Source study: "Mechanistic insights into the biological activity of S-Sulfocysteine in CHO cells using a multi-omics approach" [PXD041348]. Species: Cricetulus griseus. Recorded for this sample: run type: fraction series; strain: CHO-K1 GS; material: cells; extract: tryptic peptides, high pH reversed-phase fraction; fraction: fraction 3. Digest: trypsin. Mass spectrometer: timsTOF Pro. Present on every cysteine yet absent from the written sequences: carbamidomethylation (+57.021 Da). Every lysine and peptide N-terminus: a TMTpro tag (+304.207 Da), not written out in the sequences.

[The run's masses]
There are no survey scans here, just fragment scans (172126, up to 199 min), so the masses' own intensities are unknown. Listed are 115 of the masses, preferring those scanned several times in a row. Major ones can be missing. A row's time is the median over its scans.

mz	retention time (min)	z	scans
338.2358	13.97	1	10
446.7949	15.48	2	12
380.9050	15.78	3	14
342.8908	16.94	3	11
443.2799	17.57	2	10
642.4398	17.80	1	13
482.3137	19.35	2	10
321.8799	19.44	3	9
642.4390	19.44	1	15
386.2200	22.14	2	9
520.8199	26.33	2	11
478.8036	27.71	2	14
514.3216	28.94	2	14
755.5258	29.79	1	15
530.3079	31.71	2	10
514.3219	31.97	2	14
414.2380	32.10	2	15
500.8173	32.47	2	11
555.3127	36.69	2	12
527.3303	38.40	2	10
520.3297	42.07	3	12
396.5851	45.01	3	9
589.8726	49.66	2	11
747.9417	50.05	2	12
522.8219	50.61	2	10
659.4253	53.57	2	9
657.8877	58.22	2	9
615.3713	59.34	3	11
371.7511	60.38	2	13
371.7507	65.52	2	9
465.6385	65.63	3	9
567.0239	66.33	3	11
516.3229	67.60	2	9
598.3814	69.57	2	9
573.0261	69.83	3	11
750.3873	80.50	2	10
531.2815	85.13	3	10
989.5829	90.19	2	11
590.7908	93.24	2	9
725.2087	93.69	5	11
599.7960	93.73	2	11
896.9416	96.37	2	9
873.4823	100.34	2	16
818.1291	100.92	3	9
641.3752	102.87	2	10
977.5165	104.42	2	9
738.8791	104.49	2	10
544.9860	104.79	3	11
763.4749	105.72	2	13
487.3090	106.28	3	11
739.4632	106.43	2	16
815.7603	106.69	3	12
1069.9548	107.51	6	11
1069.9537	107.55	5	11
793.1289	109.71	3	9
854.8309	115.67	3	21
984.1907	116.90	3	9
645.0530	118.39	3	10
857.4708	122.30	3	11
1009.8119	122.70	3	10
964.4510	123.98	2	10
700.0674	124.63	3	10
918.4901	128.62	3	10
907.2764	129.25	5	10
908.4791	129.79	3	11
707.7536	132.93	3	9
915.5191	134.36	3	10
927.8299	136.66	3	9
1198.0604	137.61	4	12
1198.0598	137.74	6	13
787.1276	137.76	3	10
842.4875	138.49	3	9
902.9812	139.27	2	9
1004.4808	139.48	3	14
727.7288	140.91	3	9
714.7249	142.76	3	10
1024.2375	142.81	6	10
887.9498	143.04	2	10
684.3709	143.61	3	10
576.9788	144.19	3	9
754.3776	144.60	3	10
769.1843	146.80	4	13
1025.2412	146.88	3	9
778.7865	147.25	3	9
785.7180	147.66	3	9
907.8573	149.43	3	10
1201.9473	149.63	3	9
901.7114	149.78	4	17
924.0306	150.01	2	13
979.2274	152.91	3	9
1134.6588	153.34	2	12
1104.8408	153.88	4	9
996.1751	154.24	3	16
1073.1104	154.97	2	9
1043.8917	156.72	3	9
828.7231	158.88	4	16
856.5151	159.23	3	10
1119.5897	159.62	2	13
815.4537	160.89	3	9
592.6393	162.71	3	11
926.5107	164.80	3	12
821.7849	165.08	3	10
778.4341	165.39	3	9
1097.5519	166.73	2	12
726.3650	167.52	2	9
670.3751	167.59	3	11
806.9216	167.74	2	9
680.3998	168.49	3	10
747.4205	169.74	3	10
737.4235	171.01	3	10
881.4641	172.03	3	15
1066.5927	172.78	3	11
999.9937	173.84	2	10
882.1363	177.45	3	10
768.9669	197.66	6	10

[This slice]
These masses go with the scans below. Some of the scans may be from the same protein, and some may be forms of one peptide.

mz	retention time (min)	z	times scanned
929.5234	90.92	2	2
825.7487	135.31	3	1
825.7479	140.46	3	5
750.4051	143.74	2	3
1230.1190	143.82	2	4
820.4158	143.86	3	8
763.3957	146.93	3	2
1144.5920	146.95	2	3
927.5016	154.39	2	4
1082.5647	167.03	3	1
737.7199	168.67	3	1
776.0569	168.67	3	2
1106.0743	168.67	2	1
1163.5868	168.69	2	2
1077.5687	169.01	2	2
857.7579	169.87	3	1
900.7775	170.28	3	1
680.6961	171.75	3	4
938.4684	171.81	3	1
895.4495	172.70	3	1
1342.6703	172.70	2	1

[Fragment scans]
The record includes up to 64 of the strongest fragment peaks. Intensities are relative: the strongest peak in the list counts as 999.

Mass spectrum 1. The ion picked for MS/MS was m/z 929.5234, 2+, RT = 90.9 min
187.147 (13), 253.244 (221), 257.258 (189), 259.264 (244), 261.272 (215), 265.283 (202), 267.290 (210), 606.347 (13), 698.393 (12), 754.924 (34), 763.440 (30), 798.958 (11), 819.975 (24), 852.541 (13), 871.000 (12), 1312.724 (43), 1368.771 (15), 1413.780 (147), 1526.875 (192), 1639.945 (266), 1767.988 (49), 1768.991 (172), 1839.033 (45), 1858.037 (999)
Peptide call: KDGSASGTTLLEA
Probability correct: 99%
Other candidates: n/a
Explained peaks:
1858.037,p
1639.945,b11
1526.875,b10
1768.991,b12
1413.780,b9
1312.724,b8
754.924,b10-H2O²⁺
852.541,b2
606.347,b7²⁺
698.393,b9-H2O²⁺

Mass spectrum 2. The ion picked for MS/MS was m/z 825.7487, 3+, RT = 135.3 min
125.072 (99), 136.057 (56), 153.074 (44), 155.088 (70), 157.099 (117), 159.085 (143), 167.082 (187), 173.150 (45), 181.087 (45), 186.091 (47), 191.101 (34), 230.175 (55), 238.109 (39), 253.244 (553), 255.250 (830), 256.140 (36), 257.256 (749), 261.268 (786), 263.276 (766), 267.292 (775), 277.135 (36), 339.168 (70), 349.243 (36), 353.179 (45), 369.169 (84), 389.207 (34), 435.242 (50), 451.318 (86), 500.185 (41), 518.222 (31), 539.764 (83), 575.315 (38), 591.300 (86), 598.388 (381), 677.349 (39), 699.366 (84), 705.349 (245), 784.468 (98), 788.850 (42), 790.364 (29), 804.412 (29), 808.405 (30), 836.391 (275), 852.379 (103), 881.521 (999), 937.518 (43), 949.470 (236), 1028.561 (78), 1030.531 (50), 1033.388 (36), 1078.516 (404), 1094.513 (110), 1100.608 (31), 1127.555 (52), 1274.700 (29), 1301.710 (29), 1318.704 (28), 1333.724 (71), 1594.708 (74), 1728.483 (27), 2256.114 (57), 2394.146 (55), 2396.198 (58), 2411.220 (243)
Peptide call: NGDNMLEPSANM(ox)PWFK
Probability correct: 98%
Other candidates: n/a
Explained peaks:
881.521,y4
1078.516,b7
598.388,y2
836.391,b5
705.349,b4
949.470,b6
784.468,y3
451.318,y1
591.300,b3
699.366,y9²⁺
1028.561,y5
1594.708,b12
1333.724,y9-CH4SO
677.349,a4
804.412,p-CH4SO³⁺

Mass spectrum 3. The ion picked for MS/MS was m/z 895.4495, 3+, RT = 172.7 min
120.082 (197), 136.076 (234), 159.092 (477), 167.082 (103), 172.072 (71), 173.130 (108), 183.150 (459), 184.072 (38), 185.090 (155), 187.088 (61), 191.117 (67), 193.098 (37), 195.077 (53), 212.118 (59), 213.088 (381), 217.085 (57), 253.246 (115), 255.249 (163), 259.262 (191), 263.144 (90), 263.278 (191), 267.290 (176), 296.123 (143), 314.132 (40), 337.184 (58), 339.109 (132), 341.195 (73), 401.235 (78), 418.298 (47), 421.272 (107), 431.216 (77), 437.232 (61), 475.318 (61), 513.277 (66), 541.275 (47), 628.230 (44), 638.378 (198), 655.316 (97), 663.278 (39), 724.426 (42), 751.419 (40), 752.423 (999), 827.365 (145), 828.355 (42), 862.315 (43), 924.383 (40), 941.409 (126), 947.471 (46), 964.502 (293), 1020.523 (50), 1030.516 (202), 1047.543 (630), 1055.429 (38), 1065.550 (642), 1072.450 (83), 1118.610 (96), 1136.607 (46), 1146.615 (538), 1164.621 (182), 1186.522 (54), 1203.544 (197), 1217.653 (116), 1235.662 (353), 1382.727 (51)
Peptide call: IGYNPDTVAFVPISGWNGDNML
Probability correct: 99%
Other candidates: n/a
Explained peaks:
752.423,b4
1065.550,b7
1047.543,b7-H2O
1146.615,b8-H2O
159.092,immonium W
213.088,int(PD)
1235.662,b9
964.502,b6
136.076,immonium Y
638.378,b3
1203.544,y11
120.082,immonium F
1164.621,b8
185.090,int(PD-CO)
296.123,int(PDT-H2O)
1217.653,b9-H2O
655.316,int(PISGWN)
263.144,y2
172.072,int(NG)
475.318,b2
1186.522,y11-NH3
1382.727,b10
541.275,int(PISGW)
418.298,b1
947.471,b6-NH3
724.426,a4
314.132,int(PDT)
663.278,y6

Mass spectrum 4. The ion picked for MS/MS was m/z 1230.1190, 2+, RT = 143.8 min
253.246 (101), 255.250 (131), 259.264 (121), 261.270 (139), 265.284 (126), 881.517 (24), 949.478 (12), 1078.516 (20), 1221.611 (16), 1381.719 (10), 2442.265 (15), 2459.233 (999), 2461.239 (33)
Against scan 2, the neutral mass is about 16.00 Da lighter. Shared peaks include scan 2's b6, b7 and y4.
Peptide call: NGDNMLEPSANMPWFK
Probability correct: 60%
Other candidates: n/a
Explained peaks:
2459.233,p
881.517,y4
1078.516,b7
1221.611,p-NH3²⁺
949.478,b6
1381.719,y9

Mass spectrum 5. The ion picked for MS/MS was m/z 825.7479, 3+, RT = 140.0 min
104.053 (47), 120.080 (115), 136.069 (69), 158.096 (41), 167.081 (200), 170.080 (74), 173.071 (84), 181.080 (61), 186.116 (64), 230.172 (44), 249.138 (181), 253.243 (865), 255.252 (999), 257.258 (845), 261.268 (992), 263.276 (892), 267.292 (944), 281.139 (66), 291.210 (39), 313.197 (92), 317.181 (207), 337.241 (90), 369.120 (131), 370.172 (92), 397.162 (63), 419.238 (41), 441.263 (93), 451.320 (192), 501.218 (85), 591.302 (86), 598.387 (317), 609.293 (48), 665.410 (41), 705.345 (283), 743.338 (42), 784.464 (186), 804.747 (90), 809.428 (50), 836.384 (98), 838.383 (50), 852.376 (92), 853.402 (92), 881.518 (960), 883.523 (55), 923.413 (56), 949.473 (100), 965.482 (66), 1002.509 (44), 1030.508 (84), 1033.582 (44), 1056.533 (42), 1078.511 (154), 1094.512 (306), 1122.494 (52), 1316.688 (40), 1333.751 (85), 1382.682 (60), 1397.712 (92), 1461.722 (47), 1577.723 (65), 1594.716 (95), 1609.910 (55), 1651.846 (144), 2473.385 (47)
Same precursor as scan 2, but 5 min later. The peaks in common include that scan's b5, b6, b7, b12, y1, y2, y3 and y4.
Peptide call: NGDNMLEPSANM(ox)PWFK
Probability correct: 85%
Other candidates: NGDNMLEP(ox)SANMPWFK [10%]
Explained peaks (first sequence):
881.518,y4
598.387,y2
705.345,b4
451.320,y1
784.464,y3
1078.511,b7
120.080,immonium F
949.473,b6
836.384,b5
1594.716,b12
441.263,y4²⁺
370.172,int(PSAN)
1397.712,y9
591.302,b3
104.053,immonium M

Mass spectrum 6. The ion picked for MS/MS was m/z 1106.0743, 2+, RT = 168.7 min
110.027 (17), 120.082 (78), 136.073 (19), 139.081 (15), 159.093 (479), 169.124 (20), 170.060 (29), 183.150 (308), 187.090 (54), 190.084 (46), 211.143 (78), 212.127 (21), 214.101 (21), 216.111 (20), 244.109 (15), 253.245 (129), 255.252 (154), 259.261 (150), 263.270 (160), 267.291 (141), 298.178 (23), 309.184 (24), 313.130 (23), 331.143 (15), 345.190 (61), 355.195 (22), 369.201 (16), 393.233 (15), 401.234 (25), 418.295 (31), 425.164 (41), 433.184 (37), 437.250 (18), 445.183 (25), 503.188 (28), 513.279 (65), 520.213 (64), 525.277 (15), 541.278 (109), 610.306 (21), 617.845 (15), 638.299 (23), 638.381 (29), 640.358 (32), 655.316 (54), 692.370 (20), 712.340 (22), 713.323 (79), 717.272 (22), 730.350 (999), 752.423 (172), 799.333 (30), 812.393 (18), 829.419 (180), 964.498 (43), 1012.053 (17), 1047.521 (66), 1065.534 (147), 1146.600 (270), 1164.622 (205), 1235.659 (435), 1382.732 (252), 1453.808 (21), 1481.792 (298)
Relative to scan 3, this peptide measures about 473.19 Da lighter. Recurring here: that scan's b1, b3, b4, b6, b7, b8, b9 and b10. Moved by the same mass: that scan's y6 to 190.084 (y2 here), y11 to 730.350 (y7 here).
Peptide call: IGYNPDTVAFVPISGWNG
Probability correct: 99%
Other candidates: n/a
Explained peaks:
730.350,y7
159.093,immonium W
1235.659,b9
183.150,int(PI-CO)
1481.792,b11
1146.600,y11
1382.732,b10
1164.622,b8
829.419,y8
752.423,b4
1065.534,b7
541.278,int(PISGW)
713.323,y7-NH3
211.143,int(PI)
120.082,immonium F
1047.521,y10
520.213,y5
655.316,int(PISGWN)
190.084,y2
964.498,b6
433.184,y4
418.295,b1
638.381,b3
503.188,y5-NH3
445.183,int(SGWN)
298.178,int(PIS)
712.340,y7-H2O
355.195,int(PISG)
216.111,int(GW-CO)
136.073,immonium Y
812.393,y8-NH3
244.109,int(GW)

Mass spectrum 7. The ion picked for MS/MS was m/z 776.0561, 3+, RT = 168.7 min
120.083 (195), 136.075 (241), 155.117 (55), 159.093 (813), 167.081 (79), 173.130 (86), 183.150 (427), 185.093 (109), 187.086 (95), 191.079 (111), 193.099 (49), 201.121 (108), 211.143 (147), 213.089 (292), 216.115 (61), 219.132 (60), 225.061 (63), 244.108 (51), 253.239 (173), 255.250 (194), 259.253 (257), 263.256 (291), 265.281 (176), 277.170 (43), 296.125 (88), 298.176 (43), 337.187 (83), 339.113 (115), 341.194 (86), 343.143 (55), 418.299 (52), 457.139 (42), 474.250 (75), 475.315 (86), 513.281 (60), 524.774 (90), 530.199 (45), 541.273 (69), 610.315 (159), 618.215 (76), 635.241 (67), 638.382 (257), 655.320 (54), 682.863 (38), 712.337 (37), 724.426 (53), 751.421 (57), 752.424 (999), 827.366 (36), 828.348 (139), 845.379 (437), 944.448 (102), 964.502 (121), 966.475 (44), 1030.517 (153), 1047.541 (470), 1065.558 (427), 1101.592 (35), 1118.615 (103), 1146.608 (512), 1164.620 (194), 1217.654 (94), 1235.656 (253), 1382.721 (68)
Against scan 6, the neutral mass is about 115.01 Da heavier. Shared peaks include scan 6's b1, b3, b4, b6, b7, b8, b9 and b10. Shifted by that mass: scan 6's y5 to 635.241 (y6 here), y7 to 845.379 (y8 here), y8 to 944.448 (y9 here).
Peptide call: IGYNPDTVAFVPISGWNGD
Probability correct: 99%
Other candidates: n/a
Explained peaks:
752.424,b4
159.093,immonium W
1146.608,b8-H2O
1047.541,b7-H2O
845.379,y8
183.150,int(PI-CO)
1065.558,b7
638.382,b3
1235.656,b9
136.075,immonium Y
120.083,immonium F
1164.620,b8
211.143,int(PI)
828.348,y8-NH3
964.502,b6
201.121,int(TV)
944.448,y9
1217.654,b9-H2O
173.130,int(TV-CO)
475.315,b2
618.215,y6-NH3
541.273,int(PISGW)
1382.721,b10
635.241,y6
216.115,int(GW-CO)
655.320,int(PISGWN)
724.426,a4
418.299,b1
244.108,int(GW)
530.199,y5-H2O
298.176,int(PIS)
827.366,y8-H2O

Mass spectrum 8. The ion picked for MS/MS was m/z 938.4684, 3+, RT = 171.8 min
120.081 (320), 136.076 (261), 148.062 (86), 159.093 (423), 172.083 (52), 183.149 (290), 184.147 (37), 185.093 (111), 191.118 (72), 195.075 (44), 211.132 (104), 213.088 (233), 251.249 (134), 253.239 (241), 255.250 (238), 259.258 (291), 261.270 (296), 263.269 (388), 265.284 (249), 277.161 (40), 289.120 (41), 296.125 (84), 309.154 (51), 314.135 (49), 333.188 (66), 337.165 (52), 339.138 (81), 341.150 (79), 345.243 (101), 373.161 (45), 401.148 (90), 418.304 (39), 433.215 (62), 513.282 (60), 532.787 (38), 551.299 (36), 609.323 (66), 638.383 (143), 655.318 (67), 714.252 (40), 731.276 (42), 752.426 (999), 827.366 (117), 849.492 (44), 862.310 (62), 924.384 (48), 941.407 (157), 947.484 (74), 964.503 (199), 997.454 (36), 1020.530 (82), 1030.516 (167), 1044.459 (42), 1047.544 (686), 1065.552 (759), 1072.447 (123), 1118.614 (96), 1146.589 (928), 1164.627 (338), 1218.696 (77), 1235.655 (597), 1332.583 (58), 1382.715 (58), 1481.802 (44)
Compared with scan 3, the neutral mass is about 129.06 Da heavier. The peaks in common include that scan's b1, b3, b4, b6, b7, b8, b9 and b10. Shifted by that mass: that scan's y11 to 1332.583 (y12 here).
Peptide call: IGYNPDTVAFVPISGWNGDNMLE
Probability correct: 99%
Other candidates: n/a
Explained peaks:
752.426,b4
1146.589,b8-H2O
1065.552,b7
1047.544,b7-H2O
1235.655,b9
159.093,immonium W
1164.627,b8
120.081,immonium F
136.076,immonium Y
213.088,int(PD)
964.503,b6
638.383,b3
185.093,int(PD-CO)
148.062,y1
296.125,int(PDT-H2O)
947.484,b6-NH3
655.318,int(PISGWN)
1332.583,y12
1382.715,b10
314.135,int(PDT)
1481.802,b11
849.492,b5
418.304,b1

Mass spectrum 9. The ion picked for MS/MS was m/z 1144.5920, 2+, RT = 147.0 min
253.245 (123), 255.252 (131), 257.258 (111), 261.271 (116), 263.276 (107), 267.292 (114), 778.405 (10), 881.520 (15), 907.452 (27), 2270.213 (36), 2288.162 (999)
Peptide call: DNMLEPSANMPWFK
Probability correct: 60%
Other candidates: n/a
Explained peaks:
2288.162,p
907.452,b5
881.520,y4
778.405,b4

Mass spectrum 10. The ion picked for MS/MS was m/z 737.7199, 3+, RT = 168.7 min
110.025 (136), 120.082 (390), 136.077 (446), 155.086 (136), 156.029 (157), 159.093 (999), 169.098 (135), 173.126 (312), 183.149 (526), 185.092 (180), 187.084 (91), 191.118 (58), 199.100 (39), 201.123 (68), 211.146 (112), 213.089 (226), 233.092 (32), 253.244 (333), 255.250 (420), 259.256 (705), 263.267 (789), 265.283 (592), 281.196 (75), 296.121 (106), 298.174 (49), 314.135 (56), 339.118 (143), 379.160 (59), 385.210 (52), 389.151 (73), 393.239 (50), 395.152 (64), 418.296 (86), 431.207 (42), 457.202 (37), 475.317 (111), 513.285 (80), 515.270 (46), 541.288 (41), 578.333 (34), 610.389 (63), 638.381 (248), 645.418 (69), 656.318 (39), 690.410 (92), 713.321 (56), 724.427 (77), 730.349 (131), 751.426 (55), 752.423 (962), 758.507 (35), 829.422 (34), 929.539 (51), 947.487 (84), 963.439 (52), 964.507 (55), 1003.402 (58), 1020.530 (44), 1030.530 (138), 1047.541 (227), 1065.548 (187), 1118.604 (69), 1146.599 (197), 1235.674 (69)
The same neutral mass as scan 6, at another charge and at about the same time. Recurring here: that scan's b3, b4, b6, b7, b9, y7, y8 and y11.
Peptide call: IGYNPDTVAFVPISGWNG
Probability correct: 99%
Other candidates: n/a
Explained peaks:
159.093,immonium W
752.423,b4
136.077,immonium Y
120.082,immonium F
638.381,b3
1146.599,y11
1065.548,b7
730.349,y7
475.317,b2
296.121,int(PDT-H2O)
418.296,b1
947.487,b6-NH3
724.427,a4
1235.674,b9
610.389,a3
314.135,int(PDT)
713.321,y7-NH3
964.507,b6
298.174,int(PIS)
829.422,y8

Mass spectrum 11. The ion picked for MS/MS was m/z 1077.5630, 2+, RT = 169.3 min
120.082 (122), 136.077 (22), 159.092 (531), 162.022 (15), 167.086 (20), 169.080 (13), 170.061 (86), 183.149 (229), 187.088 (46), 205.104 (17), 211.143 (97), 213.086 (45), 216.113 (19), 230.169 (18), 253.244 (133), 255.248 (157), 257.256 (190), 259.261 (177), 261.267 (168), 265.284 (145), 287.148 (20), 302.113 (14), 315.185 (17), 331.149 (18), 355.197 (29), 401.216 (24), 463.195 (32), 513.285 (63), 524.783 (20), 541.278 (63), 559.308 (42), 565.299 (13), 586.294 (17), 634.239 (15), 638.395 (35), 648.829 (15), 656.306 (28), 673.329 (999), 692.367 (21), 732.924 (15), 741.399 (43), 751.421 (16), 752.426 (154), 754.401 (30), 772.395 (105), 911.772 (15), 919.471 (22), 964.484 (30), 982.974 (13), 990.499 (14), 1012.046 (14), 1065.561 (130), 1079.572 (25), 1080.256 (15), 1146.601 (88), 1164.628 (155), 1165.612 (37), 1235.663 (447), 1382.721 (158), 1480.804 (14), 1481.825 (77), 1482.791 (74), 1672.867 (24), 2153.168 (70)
Against scan 6, this peptide measures about 57.02 Da lighter. The peaks in common include that scan's b3, b4, b8, b9 and b10. Moved by the same mass: scan 6's y5 to 463.195 (y4 here), y7 to 673.329 (y6 here), y8 to 772.395 (y7 here), y10 to 990.499 (y9 here).
Peptide call: IGYNPDTVAFVPISGWN
Probability correct: 99%
Other candidates: n/a
Explained peaks:
673.329,y6
159.092,immonium W
1235.663,b9
183.149,int(PI-CO)
1382.721,b10
1164.628,b8
752.426,b4
1065.561,b7
120.082,immonium F
772.395,y7
211.143,int(PI)
1146.601,b8-H2O
1481.825,b11
541.278,int(PISGW)
213.086,int(PD)
638.395,b3
463.195,y4
754.401,y7-H2O
355.197,int(PISG)
656.306,y6-NH3
919.471,y8
136.077,immonium Y
302.113,y2-NH3
990.499,y9

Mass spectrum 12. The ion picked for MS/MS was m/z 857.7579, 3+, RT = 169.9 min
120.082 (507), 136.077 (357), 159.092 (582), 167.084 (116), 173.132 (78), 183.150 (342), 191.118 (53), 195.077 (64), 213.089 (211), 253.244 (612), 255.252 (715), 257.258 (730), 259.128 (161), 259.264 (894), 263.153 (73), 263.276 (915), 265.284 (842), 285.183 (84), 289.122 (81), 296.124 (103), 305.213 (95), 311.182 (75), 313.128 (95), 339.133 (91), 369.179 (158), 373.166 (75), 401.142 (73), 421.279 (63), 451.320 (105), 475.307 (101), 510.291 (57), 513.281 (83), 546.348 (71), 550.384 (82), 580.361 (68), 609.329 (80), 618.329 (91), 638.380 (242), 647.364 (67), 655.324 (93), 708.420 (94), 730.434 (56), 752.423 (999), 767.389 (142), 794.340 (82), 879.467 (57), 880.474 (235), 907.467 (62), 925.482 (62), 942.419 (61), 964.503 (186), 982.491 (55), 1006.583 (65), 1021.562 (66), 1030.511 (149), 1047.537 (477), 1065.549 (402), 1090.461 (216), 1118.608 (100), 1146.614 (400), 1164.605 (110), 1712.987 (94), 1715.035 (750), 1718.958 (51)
Relative to scan 3, this peptide measures about 113.07 Da lighter. Shared peaks include that scan's b3, b4, b6 and b7. Moved by the same mass: that scan's y11 to 1090.461 (y10 here).
Peptide call: IGYNPDTVAFVPISGWNGDNM
Probability correct: 90%
Other candidates: n/a
Explained peaks:
752.423,b4
159.092,immonium W
120.082,immonium F
1047.537,b7-H2O
1065.549,b7
1146.614,b8-H2O
136.077,immonium Y
638.380,b3
1090.461,y10
964.503,b6
305.213,tag ion
401.142,int(NGDN)

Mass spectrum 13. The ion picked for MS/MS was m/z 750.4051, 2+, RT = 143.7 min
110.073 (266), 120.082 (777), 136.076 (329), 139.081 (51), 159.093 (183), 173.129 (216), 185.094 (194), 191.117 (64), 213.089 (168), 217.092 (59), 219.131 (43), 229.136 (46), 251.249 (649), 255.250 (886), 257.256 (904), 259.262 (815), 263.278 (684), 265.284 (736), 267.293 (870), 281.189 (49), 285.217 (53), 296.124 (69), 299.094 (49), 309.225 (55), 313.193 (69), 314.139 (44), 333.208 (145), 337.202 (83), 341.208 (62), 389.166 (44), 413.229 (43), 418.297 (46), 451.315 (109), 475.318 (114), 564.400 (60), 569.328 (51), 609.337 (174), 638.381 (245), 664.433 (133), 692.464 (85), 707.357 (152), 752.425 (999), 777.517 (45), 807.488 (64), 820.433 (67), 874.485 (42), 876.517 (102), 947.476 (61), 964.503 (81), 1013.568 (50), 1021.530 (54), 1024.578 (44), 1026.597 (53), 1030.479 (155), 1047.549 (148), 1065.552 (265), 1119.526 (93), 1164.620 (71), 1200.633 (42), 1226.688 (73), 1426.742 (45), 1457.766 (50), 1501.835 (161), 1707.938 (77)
Compared with scan 11, this peptide measures about 654.32 Da lighter. Shared peaks include that scan's b3, b4, b7 and b8.
Peptide call: IGYNPDTVAFV
Probability correct: 99%
Other candidates: n/a
Explained peaks:
752.425,b4
120.082,immonium F
136.076,immonium Y
1065.552,b7
638.381,b3
1047.549,b7-H2O
475.318,b2
964.503,b6
1164.620,b8
947.476,b6-NH3
418.297,b1

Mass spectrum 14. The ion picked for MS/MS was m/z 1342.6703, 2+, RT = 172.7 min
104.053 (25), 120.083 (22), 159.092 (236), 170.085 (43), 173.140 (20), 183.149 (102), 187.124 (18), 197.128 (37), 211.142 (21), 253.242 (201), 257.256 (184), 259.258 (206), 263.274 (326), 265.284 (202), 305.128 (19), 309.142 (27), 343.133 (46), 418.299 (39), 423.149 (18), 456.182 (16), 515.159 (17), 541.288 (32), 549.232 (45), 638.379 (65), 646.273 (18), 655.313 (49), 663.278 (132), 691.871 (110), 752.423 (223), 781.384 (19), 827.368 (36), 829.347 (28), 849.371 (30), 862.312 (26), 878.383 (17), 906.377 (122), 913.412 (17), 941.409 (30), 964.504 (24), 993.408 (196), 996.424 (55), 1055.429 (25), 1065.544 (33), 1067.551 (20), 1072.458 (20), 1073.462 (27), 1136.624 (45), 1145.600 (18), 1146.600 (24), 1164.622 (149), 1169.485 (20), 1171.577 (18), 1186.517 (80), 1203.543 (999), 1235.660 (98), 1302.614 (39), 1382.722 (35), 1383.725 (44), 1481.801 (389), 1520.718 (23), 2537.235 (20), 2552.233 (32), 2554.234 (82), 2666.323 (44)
Same neutral mass as scan 3, at another charge and at about the same time. The peaks in common include that scan's b4, b6, b7, b8, b9, b10, y6 and y11.
Peptide call: IGYNPDTVAFVPISGWNGDNML
Probability correct: 99%
Other candidates: n/a
Explained peaks:
1203.543,y11
1481.801,b11
159.092,immonium W
752.423,b4
993.408,y9
1164.622,b8
663.278,y6
906.377,y8
183.149,int(PI-CO)
1235.660,b9
1186.517,y11-NH3
638.379,b3
1136.624,a8
549.232,y5
1383.725,b10 isotope
1302.614,y12
418.299,b1
197.128,int(VP)
1382.722,b10
1065.544,b7
104.053,immonium M
1146.600,b8-H2O
964.504,b6
1520.718,y14
120.083,immonium F
211.142,int(PI)

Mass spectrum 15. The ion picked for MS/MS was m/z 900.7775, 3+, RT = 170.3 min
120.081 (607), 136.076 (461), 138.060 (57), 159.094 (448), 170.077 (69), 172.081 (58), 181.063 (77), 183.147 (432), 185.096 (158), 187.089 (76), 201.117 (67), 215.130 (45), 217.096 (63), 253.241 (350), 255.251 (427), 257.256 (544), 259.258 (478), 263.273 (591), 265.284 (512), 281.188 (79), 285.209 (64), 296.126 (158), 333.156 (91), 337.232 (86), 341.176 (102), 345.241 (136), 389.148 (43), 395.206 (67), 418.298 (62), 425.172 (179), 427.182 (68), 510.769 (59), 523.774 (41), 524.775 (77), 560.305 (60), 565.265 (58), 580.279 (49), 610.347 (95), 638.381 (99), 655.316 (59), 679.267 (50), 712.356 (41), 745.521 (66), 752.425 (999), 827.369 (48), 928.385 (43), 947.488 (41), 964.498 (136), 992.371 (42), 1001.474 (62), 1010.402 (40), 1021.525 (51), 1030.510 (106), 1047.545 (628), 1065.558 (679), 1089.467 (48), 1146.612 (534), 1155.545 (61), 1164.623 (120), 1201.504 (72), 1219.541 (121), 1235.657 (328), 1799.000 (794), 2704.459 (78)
Compared with scan 3, this peptide measures about 15.98 Da heavier. The peaks in common include scan 3's b1, b3, b4, b6, b7, b8 and b9. Moved by the same mass: scan 3's y6 to 679.267, y11 to 1219.541.
Peptide call: IGYNPDTVAFVPISGWNGDNM(ox)L
Probability correct: 85%
Other candidates: n/a
Explained peaks:
752.425,b4
1065.558,b7
1047.545,b7-H2O
120.081,immonium F
1146.612,b8-H2O
136.076,immonium Y
159.094,immonium W
1235.657,b9
964.498,b6
1219.541,y11
1164.623,b8
638.381,b3
418.298,b1
1155.545,y11-CH4SO
655.316,int(PISGWN)
679.267,y6
992.371,y9-NH3
947.488,b6-NH3

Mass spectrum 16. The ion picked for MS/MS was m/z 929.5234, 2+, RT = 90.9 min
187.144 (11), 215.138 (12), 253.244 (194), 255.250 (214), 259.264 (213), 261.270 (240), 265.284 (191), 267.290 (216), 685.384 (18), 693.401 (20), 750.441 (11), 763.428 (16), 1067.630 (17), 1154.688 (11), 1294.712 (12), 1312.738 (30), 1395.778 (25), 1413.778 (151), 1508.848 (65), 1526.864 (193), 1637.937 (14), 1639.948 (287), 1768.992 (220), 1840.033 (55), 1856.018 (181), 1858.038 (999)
The same precursor as scan 1 and at about the same time. Recurring here: scan 1's b8, b9, b10, b11 and b12.
Peptide call: KDGSASGTTLLEA
Probability correct: 99%
Other candidates: n/a
Explained peaks:
1858.038,p
1639.948,b11
1768.992,b12
1526.864,b10
1413.778,b9
1508.848,b10-H2O
1312.738,b8
1395.778,b9-H2O
1067.630,b5
1294.712,b8-H2O

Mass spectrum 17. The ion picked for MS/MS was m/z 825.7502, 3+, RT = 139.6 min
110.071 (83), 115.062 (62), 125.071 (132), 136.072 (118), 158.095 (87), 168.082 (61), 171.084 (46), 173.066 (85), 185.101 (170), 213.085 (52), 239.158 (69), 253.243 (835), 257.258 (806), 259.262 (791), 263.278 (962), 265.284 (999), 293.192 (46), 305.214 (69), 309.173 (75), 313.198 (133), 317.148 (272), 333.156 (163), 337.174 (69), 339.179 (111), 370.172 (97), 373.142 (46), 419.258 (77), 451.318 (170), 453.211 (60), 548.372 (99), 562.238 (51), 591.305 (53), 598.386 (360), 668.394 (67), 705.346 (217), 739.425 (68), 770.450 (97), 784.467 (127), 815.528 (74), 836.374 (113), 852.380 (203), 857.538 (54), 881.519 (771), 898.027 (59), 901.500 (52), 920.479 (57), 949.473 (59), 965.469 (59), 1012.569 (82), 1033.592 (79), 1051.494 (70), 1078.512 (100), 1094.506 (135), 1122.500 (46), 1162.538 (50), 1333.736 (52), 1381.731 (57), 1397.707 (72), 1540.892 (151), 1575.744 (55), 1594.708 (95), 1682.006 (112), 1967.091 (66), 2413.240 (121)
Same precursor as scan 2, but 4 min later. A modification may sit on another residue here, which would move the fragments between the two sites. Recurring here: scan 2's b3, b4, b12, y1, y2, y3 and y4.
Peptide call: NGDNM(ox)LEPSANMPWFK
Probability correct: 99%
Other candidates: n/a
Explained peaks:
881.519,y4
598.386,y2
705.346,b4
852.380,b5
451.318,y1
1094.506,b7
784.467,y3
370.172,int(PSAN)
1594.708,b12
1012.569,y5
419.258,b1
305.214,tag ion
965.469,b6
1381.731,y9
591.305,b3

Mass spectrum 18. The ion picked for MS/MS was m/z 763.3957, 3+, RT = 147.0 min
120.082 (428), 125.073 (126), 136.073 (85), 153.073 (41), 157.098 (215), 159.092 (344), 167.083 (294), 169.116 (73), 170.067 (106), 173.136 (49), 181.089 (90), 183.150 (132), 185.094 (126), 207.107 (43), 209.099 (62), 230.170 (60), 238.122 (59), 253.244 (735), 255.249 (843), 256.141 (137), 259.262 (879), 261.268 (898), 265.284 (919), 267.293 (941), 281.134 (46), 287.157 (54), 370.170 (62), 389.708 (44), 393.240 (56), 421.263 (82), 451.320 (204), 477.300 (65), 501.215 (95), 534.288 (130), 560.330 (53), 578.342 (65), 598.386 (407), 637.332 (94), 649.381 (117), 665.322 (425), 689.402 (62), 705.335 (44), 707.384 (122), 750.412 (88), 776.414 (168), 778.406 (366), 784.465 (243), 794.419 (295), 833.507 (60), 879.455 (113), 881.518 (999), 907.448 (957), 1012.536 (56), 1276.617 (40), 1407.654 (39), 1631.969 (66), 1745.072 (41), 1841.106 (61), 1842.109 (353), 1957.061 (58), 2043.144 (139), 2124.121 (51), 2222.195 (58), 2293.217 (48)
Compared with scan 5, the neutral mass is about 187.06 Da lighter. Shared peaks include scan 5's y1, y2, y3 and y4. Moved by the same mass: scan 5's b12 to 1407.654 (b10 here).
Peptide call: DNMLEPSANMPWFK
Probability correct: 99%
Other candidates: n/a
Explained peaks:
881.518,y4
907.448,b5
120.082,immonium F
665.322,b3
598.386,y2
778.406,b4
159.092,immonium W
784.465,y3
451.320,y1
534.288,b2
879.455,a5
501.215,int(PSANM)
637.332,a3
750.412,a4
370.170,int(PSAN)
1276.617,b9
1407.654,b10

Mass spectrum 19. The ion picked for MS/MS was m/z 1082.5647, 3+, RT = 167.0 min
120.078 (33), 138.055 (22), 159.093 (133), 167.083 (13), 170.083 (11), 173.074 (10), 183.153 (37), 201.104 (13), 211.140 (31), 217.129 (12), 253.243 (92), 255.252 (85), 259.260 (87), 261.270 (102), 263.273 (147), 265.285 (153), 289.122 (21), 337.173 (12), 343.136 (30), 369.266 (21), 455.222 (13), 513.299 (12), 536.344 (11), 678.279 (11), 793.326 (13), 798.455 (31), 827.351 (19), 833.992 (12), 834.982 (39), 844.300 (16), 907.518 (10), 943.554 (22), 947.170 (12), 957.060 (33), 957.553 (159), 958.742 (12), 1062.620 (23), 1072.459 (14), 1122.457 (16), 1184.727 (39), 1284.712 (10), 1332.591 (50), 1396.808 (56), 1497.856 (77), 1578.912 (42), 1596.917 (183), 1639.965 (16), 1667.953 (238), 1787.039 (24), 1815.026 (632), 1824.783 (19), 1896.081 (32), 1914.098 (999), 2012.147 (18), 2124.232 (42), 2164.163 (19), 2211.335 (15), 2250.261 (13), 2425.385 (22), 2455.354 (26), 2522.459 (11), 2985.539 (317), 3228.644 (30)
Compared with scan 8, this peptide measures about 432.29 Da heavier. Shared peaks include scan 8's y12. Shifted by that mass: that scan's b4 to 1184.727 (b5 here), b6 to 1396.808 (b7 here), b7 to 1497.856 (b8 here), b8 to 1596.917 (b9 here), b9 to 1667.953 (b10 here).
Peptide call: KIGYNPDTVAFVPISGWNGDNMLE
Probability correct: 90%
Other candidates: n/a
Explained peaks:
1914.098,b12
1815.026,b11
2985.539,b22
1667.953,b10
1596.917,b9
957.553,b12²⁺
159.093,immonium W
1497.856,b8
1396.808,b7
1332.591,y12
1578.912,b9-H2O
2124.232,b14
1184.727,b5
1896.081,b12-H2O
1787.039,a11
1062.620,b14²⁺
369.266,b1²⁺
1122.457,y10
1639.965,a10
2250.261,b16-H2O
678.279,y6
1284.712,b18²⁺

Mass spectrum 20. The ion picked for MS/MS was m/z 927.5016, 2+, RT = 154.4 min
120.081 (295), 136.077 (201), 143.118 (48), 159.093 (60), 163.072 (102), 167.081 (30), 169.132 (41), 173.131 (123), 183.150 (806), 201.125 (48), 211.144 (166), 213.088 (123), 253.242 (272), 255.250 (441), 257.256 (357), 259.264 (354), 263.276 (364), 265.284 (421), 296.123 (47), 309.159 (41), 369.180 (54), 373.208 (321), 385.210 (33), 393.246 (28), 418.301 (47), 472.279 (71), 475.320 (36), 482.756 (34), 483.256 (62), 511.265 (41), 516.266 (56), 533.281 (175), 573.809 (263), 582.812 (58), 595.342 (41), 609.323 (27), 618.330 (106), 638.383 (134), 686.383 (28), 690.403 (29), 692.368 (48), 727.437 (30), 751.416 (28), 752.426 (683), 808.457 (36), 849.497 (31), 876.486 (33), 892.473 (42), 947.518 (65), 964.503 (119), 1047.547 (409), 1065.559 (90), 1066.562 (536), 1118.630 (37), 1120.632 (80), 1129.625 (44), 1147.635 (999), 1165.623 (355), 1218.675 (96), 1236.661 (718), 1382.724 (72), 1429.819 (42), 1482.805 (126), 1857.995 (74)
Relative to scan 11, the neutral mass is about 300.12 Da lighter. The peaks in common include that scan's b3, b4, b7 and b10. Moved by the same mass: scan 11's y4 to 163.072 (y2 here), y6 to 373.208 (y4 here), y7 to 472.279 (y5 here).
Peptide call: IGYNPDTVAFVPISG
Probability correct: 99%
Other candidates: n/a
Explained peaks:
752.426,b4
1047.547,b7-H2O
373.208,y4
120.081,immonium F
136.077,immonium Y
638.383,b3
964.503,b6
163.072,y2
1065.559,b7
1382.724,b10
472.279,y5
418.301,b1
475.320,b2

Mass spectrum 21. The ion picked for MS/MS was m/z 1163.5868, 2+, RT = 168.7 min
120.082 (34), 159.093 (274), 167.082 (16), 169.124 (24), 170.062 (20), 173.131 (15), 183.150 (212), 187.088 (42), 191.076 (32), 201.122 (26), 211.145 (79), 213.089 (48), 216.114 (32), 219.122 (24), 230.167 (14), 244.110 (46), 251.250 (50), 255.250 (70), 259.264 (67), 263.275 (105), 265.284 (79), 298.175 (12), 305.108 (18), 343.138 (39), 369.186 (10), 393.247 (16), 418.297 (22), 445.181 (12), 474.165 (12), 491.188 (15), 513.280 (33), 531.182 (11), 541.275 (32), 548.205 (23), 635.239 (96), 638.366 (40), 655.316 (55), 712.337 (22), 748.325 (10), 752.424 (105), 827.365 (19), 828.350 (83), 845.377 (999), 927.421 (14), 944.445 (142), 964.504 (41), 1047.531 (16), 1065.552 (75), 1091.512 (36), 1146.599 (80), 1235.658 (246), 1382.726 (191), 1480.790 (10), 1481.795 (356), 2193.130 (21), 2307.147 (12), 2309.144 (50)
The same neutral mass as scan 7, at another charge and at about the same time. Recurring here: that scan's b4, b6, b7, b9, b10, y6, y8 and y9.
Peptide call: IGYNPDTVAFVPISGWNGD
Probability correct: 99%
Other candidates: n/a
Explained peaks:
845.377,y8
1481.795,b11
159.093,immonium W
1235.658,b9
183.150,int(PI-CO)
1382.726,b10
944.445,y9
752.424,b4
635.239,y6
828.350,y8-NH3
1146.599,b8-H2O
211.145,int(PI)
1065.552,b7
655.316,int(PISGWN)
244.110,int(GW)
964.504,b6
1091.512,y10
120.082,immonium F
216.114,int(GW-CO)
541.275,int(PISGW)
201.122,int(TV)
548.205,y5
418.297,b1
2193.130,b18
827.365,y8-H2O
305.108,y3
491.188,y4
927.421,y9-NH3
298.175,int(PIS)
445.181,int(SGWN)
474.165,y4-NH3
531.182,y5-NH3
748.325,y7

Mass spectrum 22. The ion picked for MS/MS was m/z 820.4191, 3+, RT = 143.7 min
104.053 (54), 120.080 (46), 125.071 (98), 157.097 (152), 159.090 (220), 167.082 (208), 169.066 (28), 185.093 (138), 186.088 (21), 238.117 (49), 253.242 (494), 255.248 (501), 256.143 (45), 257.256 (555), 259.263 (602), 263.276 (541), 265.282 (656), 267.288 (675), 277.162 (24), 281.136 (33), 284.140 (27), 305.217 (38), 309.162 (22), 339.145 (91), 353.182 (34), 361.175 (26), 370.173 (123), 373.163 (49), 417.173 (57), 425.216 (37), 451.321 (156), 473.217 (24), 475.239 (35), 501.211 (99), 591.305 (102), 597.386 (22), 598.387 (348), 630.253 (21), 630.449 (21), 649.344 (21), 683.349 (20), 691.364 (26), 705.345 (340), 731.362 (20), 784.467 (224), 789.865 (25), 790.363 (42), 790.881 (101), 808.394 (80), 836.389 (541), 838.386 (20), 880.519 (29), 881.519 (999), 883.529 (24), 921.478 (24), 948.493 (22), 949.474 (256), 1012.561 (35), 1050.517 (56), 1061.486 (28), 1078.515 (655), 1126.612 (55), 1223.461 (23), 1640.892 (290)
Against scan 5, this peptide measures about 15.99 Da lighter. Recurring here: scan 5's b4, b5, b6, b7, y1, y2, y3 and y4.
Peptide call: NGDNMLEPSANMPWFK
Probability correct: 99%
Other candidates: n/a
Explained peaks:
881.519,y4
1078.515,b7
836.389,b5
598.387,y2
705.345,b4
949.474,b6
784.467,y3
159.090,immonium W
451.321,y1
370.173,int(PSAN)
591.305,b3
501.211,int(PSANM)
808.394,a5
1050.517,a7
1126.612,y6
104.053,immonium M
120.080,immonium F
1012.561,y5
1061.486,b7-NH3
691.364,y9²⁺
921.478,a6

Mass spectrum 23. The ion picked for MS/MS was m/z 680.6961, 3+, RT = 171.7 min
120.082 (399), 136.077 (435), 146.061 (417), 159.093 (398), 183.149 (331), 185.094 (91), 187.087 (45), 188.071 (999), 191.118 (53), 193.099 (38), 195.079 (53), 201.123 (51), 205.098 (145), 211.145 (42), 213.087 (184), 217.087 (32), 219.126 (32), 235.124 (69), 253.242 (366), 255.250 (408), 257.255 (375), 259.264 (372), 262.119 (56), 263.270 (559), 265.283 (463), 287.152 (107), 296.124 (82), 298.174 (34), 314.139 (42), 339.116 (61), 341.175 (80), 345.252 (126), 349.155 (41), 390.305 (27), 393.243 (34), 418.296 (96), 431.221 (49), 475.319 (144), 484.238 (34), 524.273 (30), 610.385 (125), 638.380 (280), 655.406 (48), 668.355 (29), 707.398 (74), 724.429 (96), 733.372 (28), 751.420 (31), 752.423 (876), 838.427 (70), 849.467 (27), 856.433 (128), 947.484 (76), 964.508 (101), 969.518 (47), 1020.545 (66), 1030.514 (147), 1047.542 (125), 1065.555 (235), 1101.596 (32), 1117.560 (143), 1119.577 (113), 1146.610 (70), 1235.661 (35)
Compared with scan 11, this peptide measures about 114.04 Da lighter. Shared peaks include that scan's b3, b4, b7 and b9. Moved by the same mass: scan 11's y4 to 349.155 (y3 here).
Peptide call: IGYNPDTVAFVPISGW
Probability correct: 99%
Other candidates: n/a
Explained peaks:
752.423,b4
136.077,immonium Y
120.082,immonium F
159.093,immonium W
638.380,b3
1065.555,b7
205.098,y1
475.319,b2
1047.542,b7-H2O
610.385,a3
964.508,b6
724.429,a4
418.296,b1
947.484,b6-NH3
1146.610,b8-H2O
1020.545,p²⁺
262.119,y2
187.087,y1-H2O
349.155,y3
1235.661,b9
298.174,int(PIS)
484.238,int(PDTVA)
849.467,b5
390.305,a1

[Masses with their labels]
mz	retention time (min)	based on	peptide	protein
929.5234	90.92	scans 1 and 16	KDGSASGTTLLEA	EEF1A1
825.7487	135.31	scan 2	NGDNMLEPSANM(ox)PWFK	EEF1A1
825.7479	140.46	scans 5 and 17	NGDNM(ox)LEPSANMPWFK	EEF1A1
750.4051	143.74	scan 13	IGYNPDTVAFV	EEF1A1
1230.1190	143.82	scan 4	NGDNMLEPSANMPWFK (uncertain)	EEF1A1, if the peptide is right
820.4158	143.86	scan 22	NGDNMLEPSANMPWFK	EEF1A1
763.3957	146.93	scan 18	DNMLEPSANMPWFK	EEF1A1
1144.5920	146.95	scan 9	DNMLEPSANMPWFK (uncertain)	EEF1A1, if the peptide is right
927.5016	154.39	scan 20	IGYNPDTVAFVPISG	EEF1A1
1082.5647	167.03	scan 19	KIGYNPDTVAFVPISGWNGDNMLE	EEF1A1
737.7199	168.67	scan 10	IGYNPDTVAFVPISGWNG	EEF1A1
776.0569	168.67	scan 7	IGYNPDTVAFVPISGWNGD	EEF1A1
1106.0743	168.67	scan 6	IGYNPDTVAFVPISGWNG	EEF1A1
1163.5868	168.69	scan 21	IGYNPDTVAFVPISGWNGD	EEF1A1
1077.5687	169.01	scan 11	IGYNPDTVAFVPISGWN	EEF1A1
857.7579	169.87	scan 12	IGYNPDTVAFVPISGWNGDNM	EEF1A1
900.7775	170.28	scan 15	IGYNPDTVAFVPISGWNGDNM(ox)L	EEF1A1
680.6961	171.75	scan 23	IGYNPDTVAFVPISGW	EEF1A1
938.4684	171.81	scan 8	IGYNPDTVAFVPISGWNGDNMLE	EEF1A1
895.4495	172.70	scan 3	IGYNPDTVAFVPISGWNGDNML	EEF1A1
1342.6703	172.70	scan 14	IGYNPDTVAFVPISGWNGDNML	EEF1A1

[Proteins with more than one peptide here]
- Scans 1, 2, 3, 5, 6, 7, 8, 10, 11, 12, 13, 14, 15, 16, 17, 18, 19, 20, 21, 22 and 23: 13 peptides of Elongation factor 1-alpha 1 (EEF1A1, P62629). These scans cover residues 180-212 and 219-231 of its 462 residues. Scans 4 and 9 may belong here too.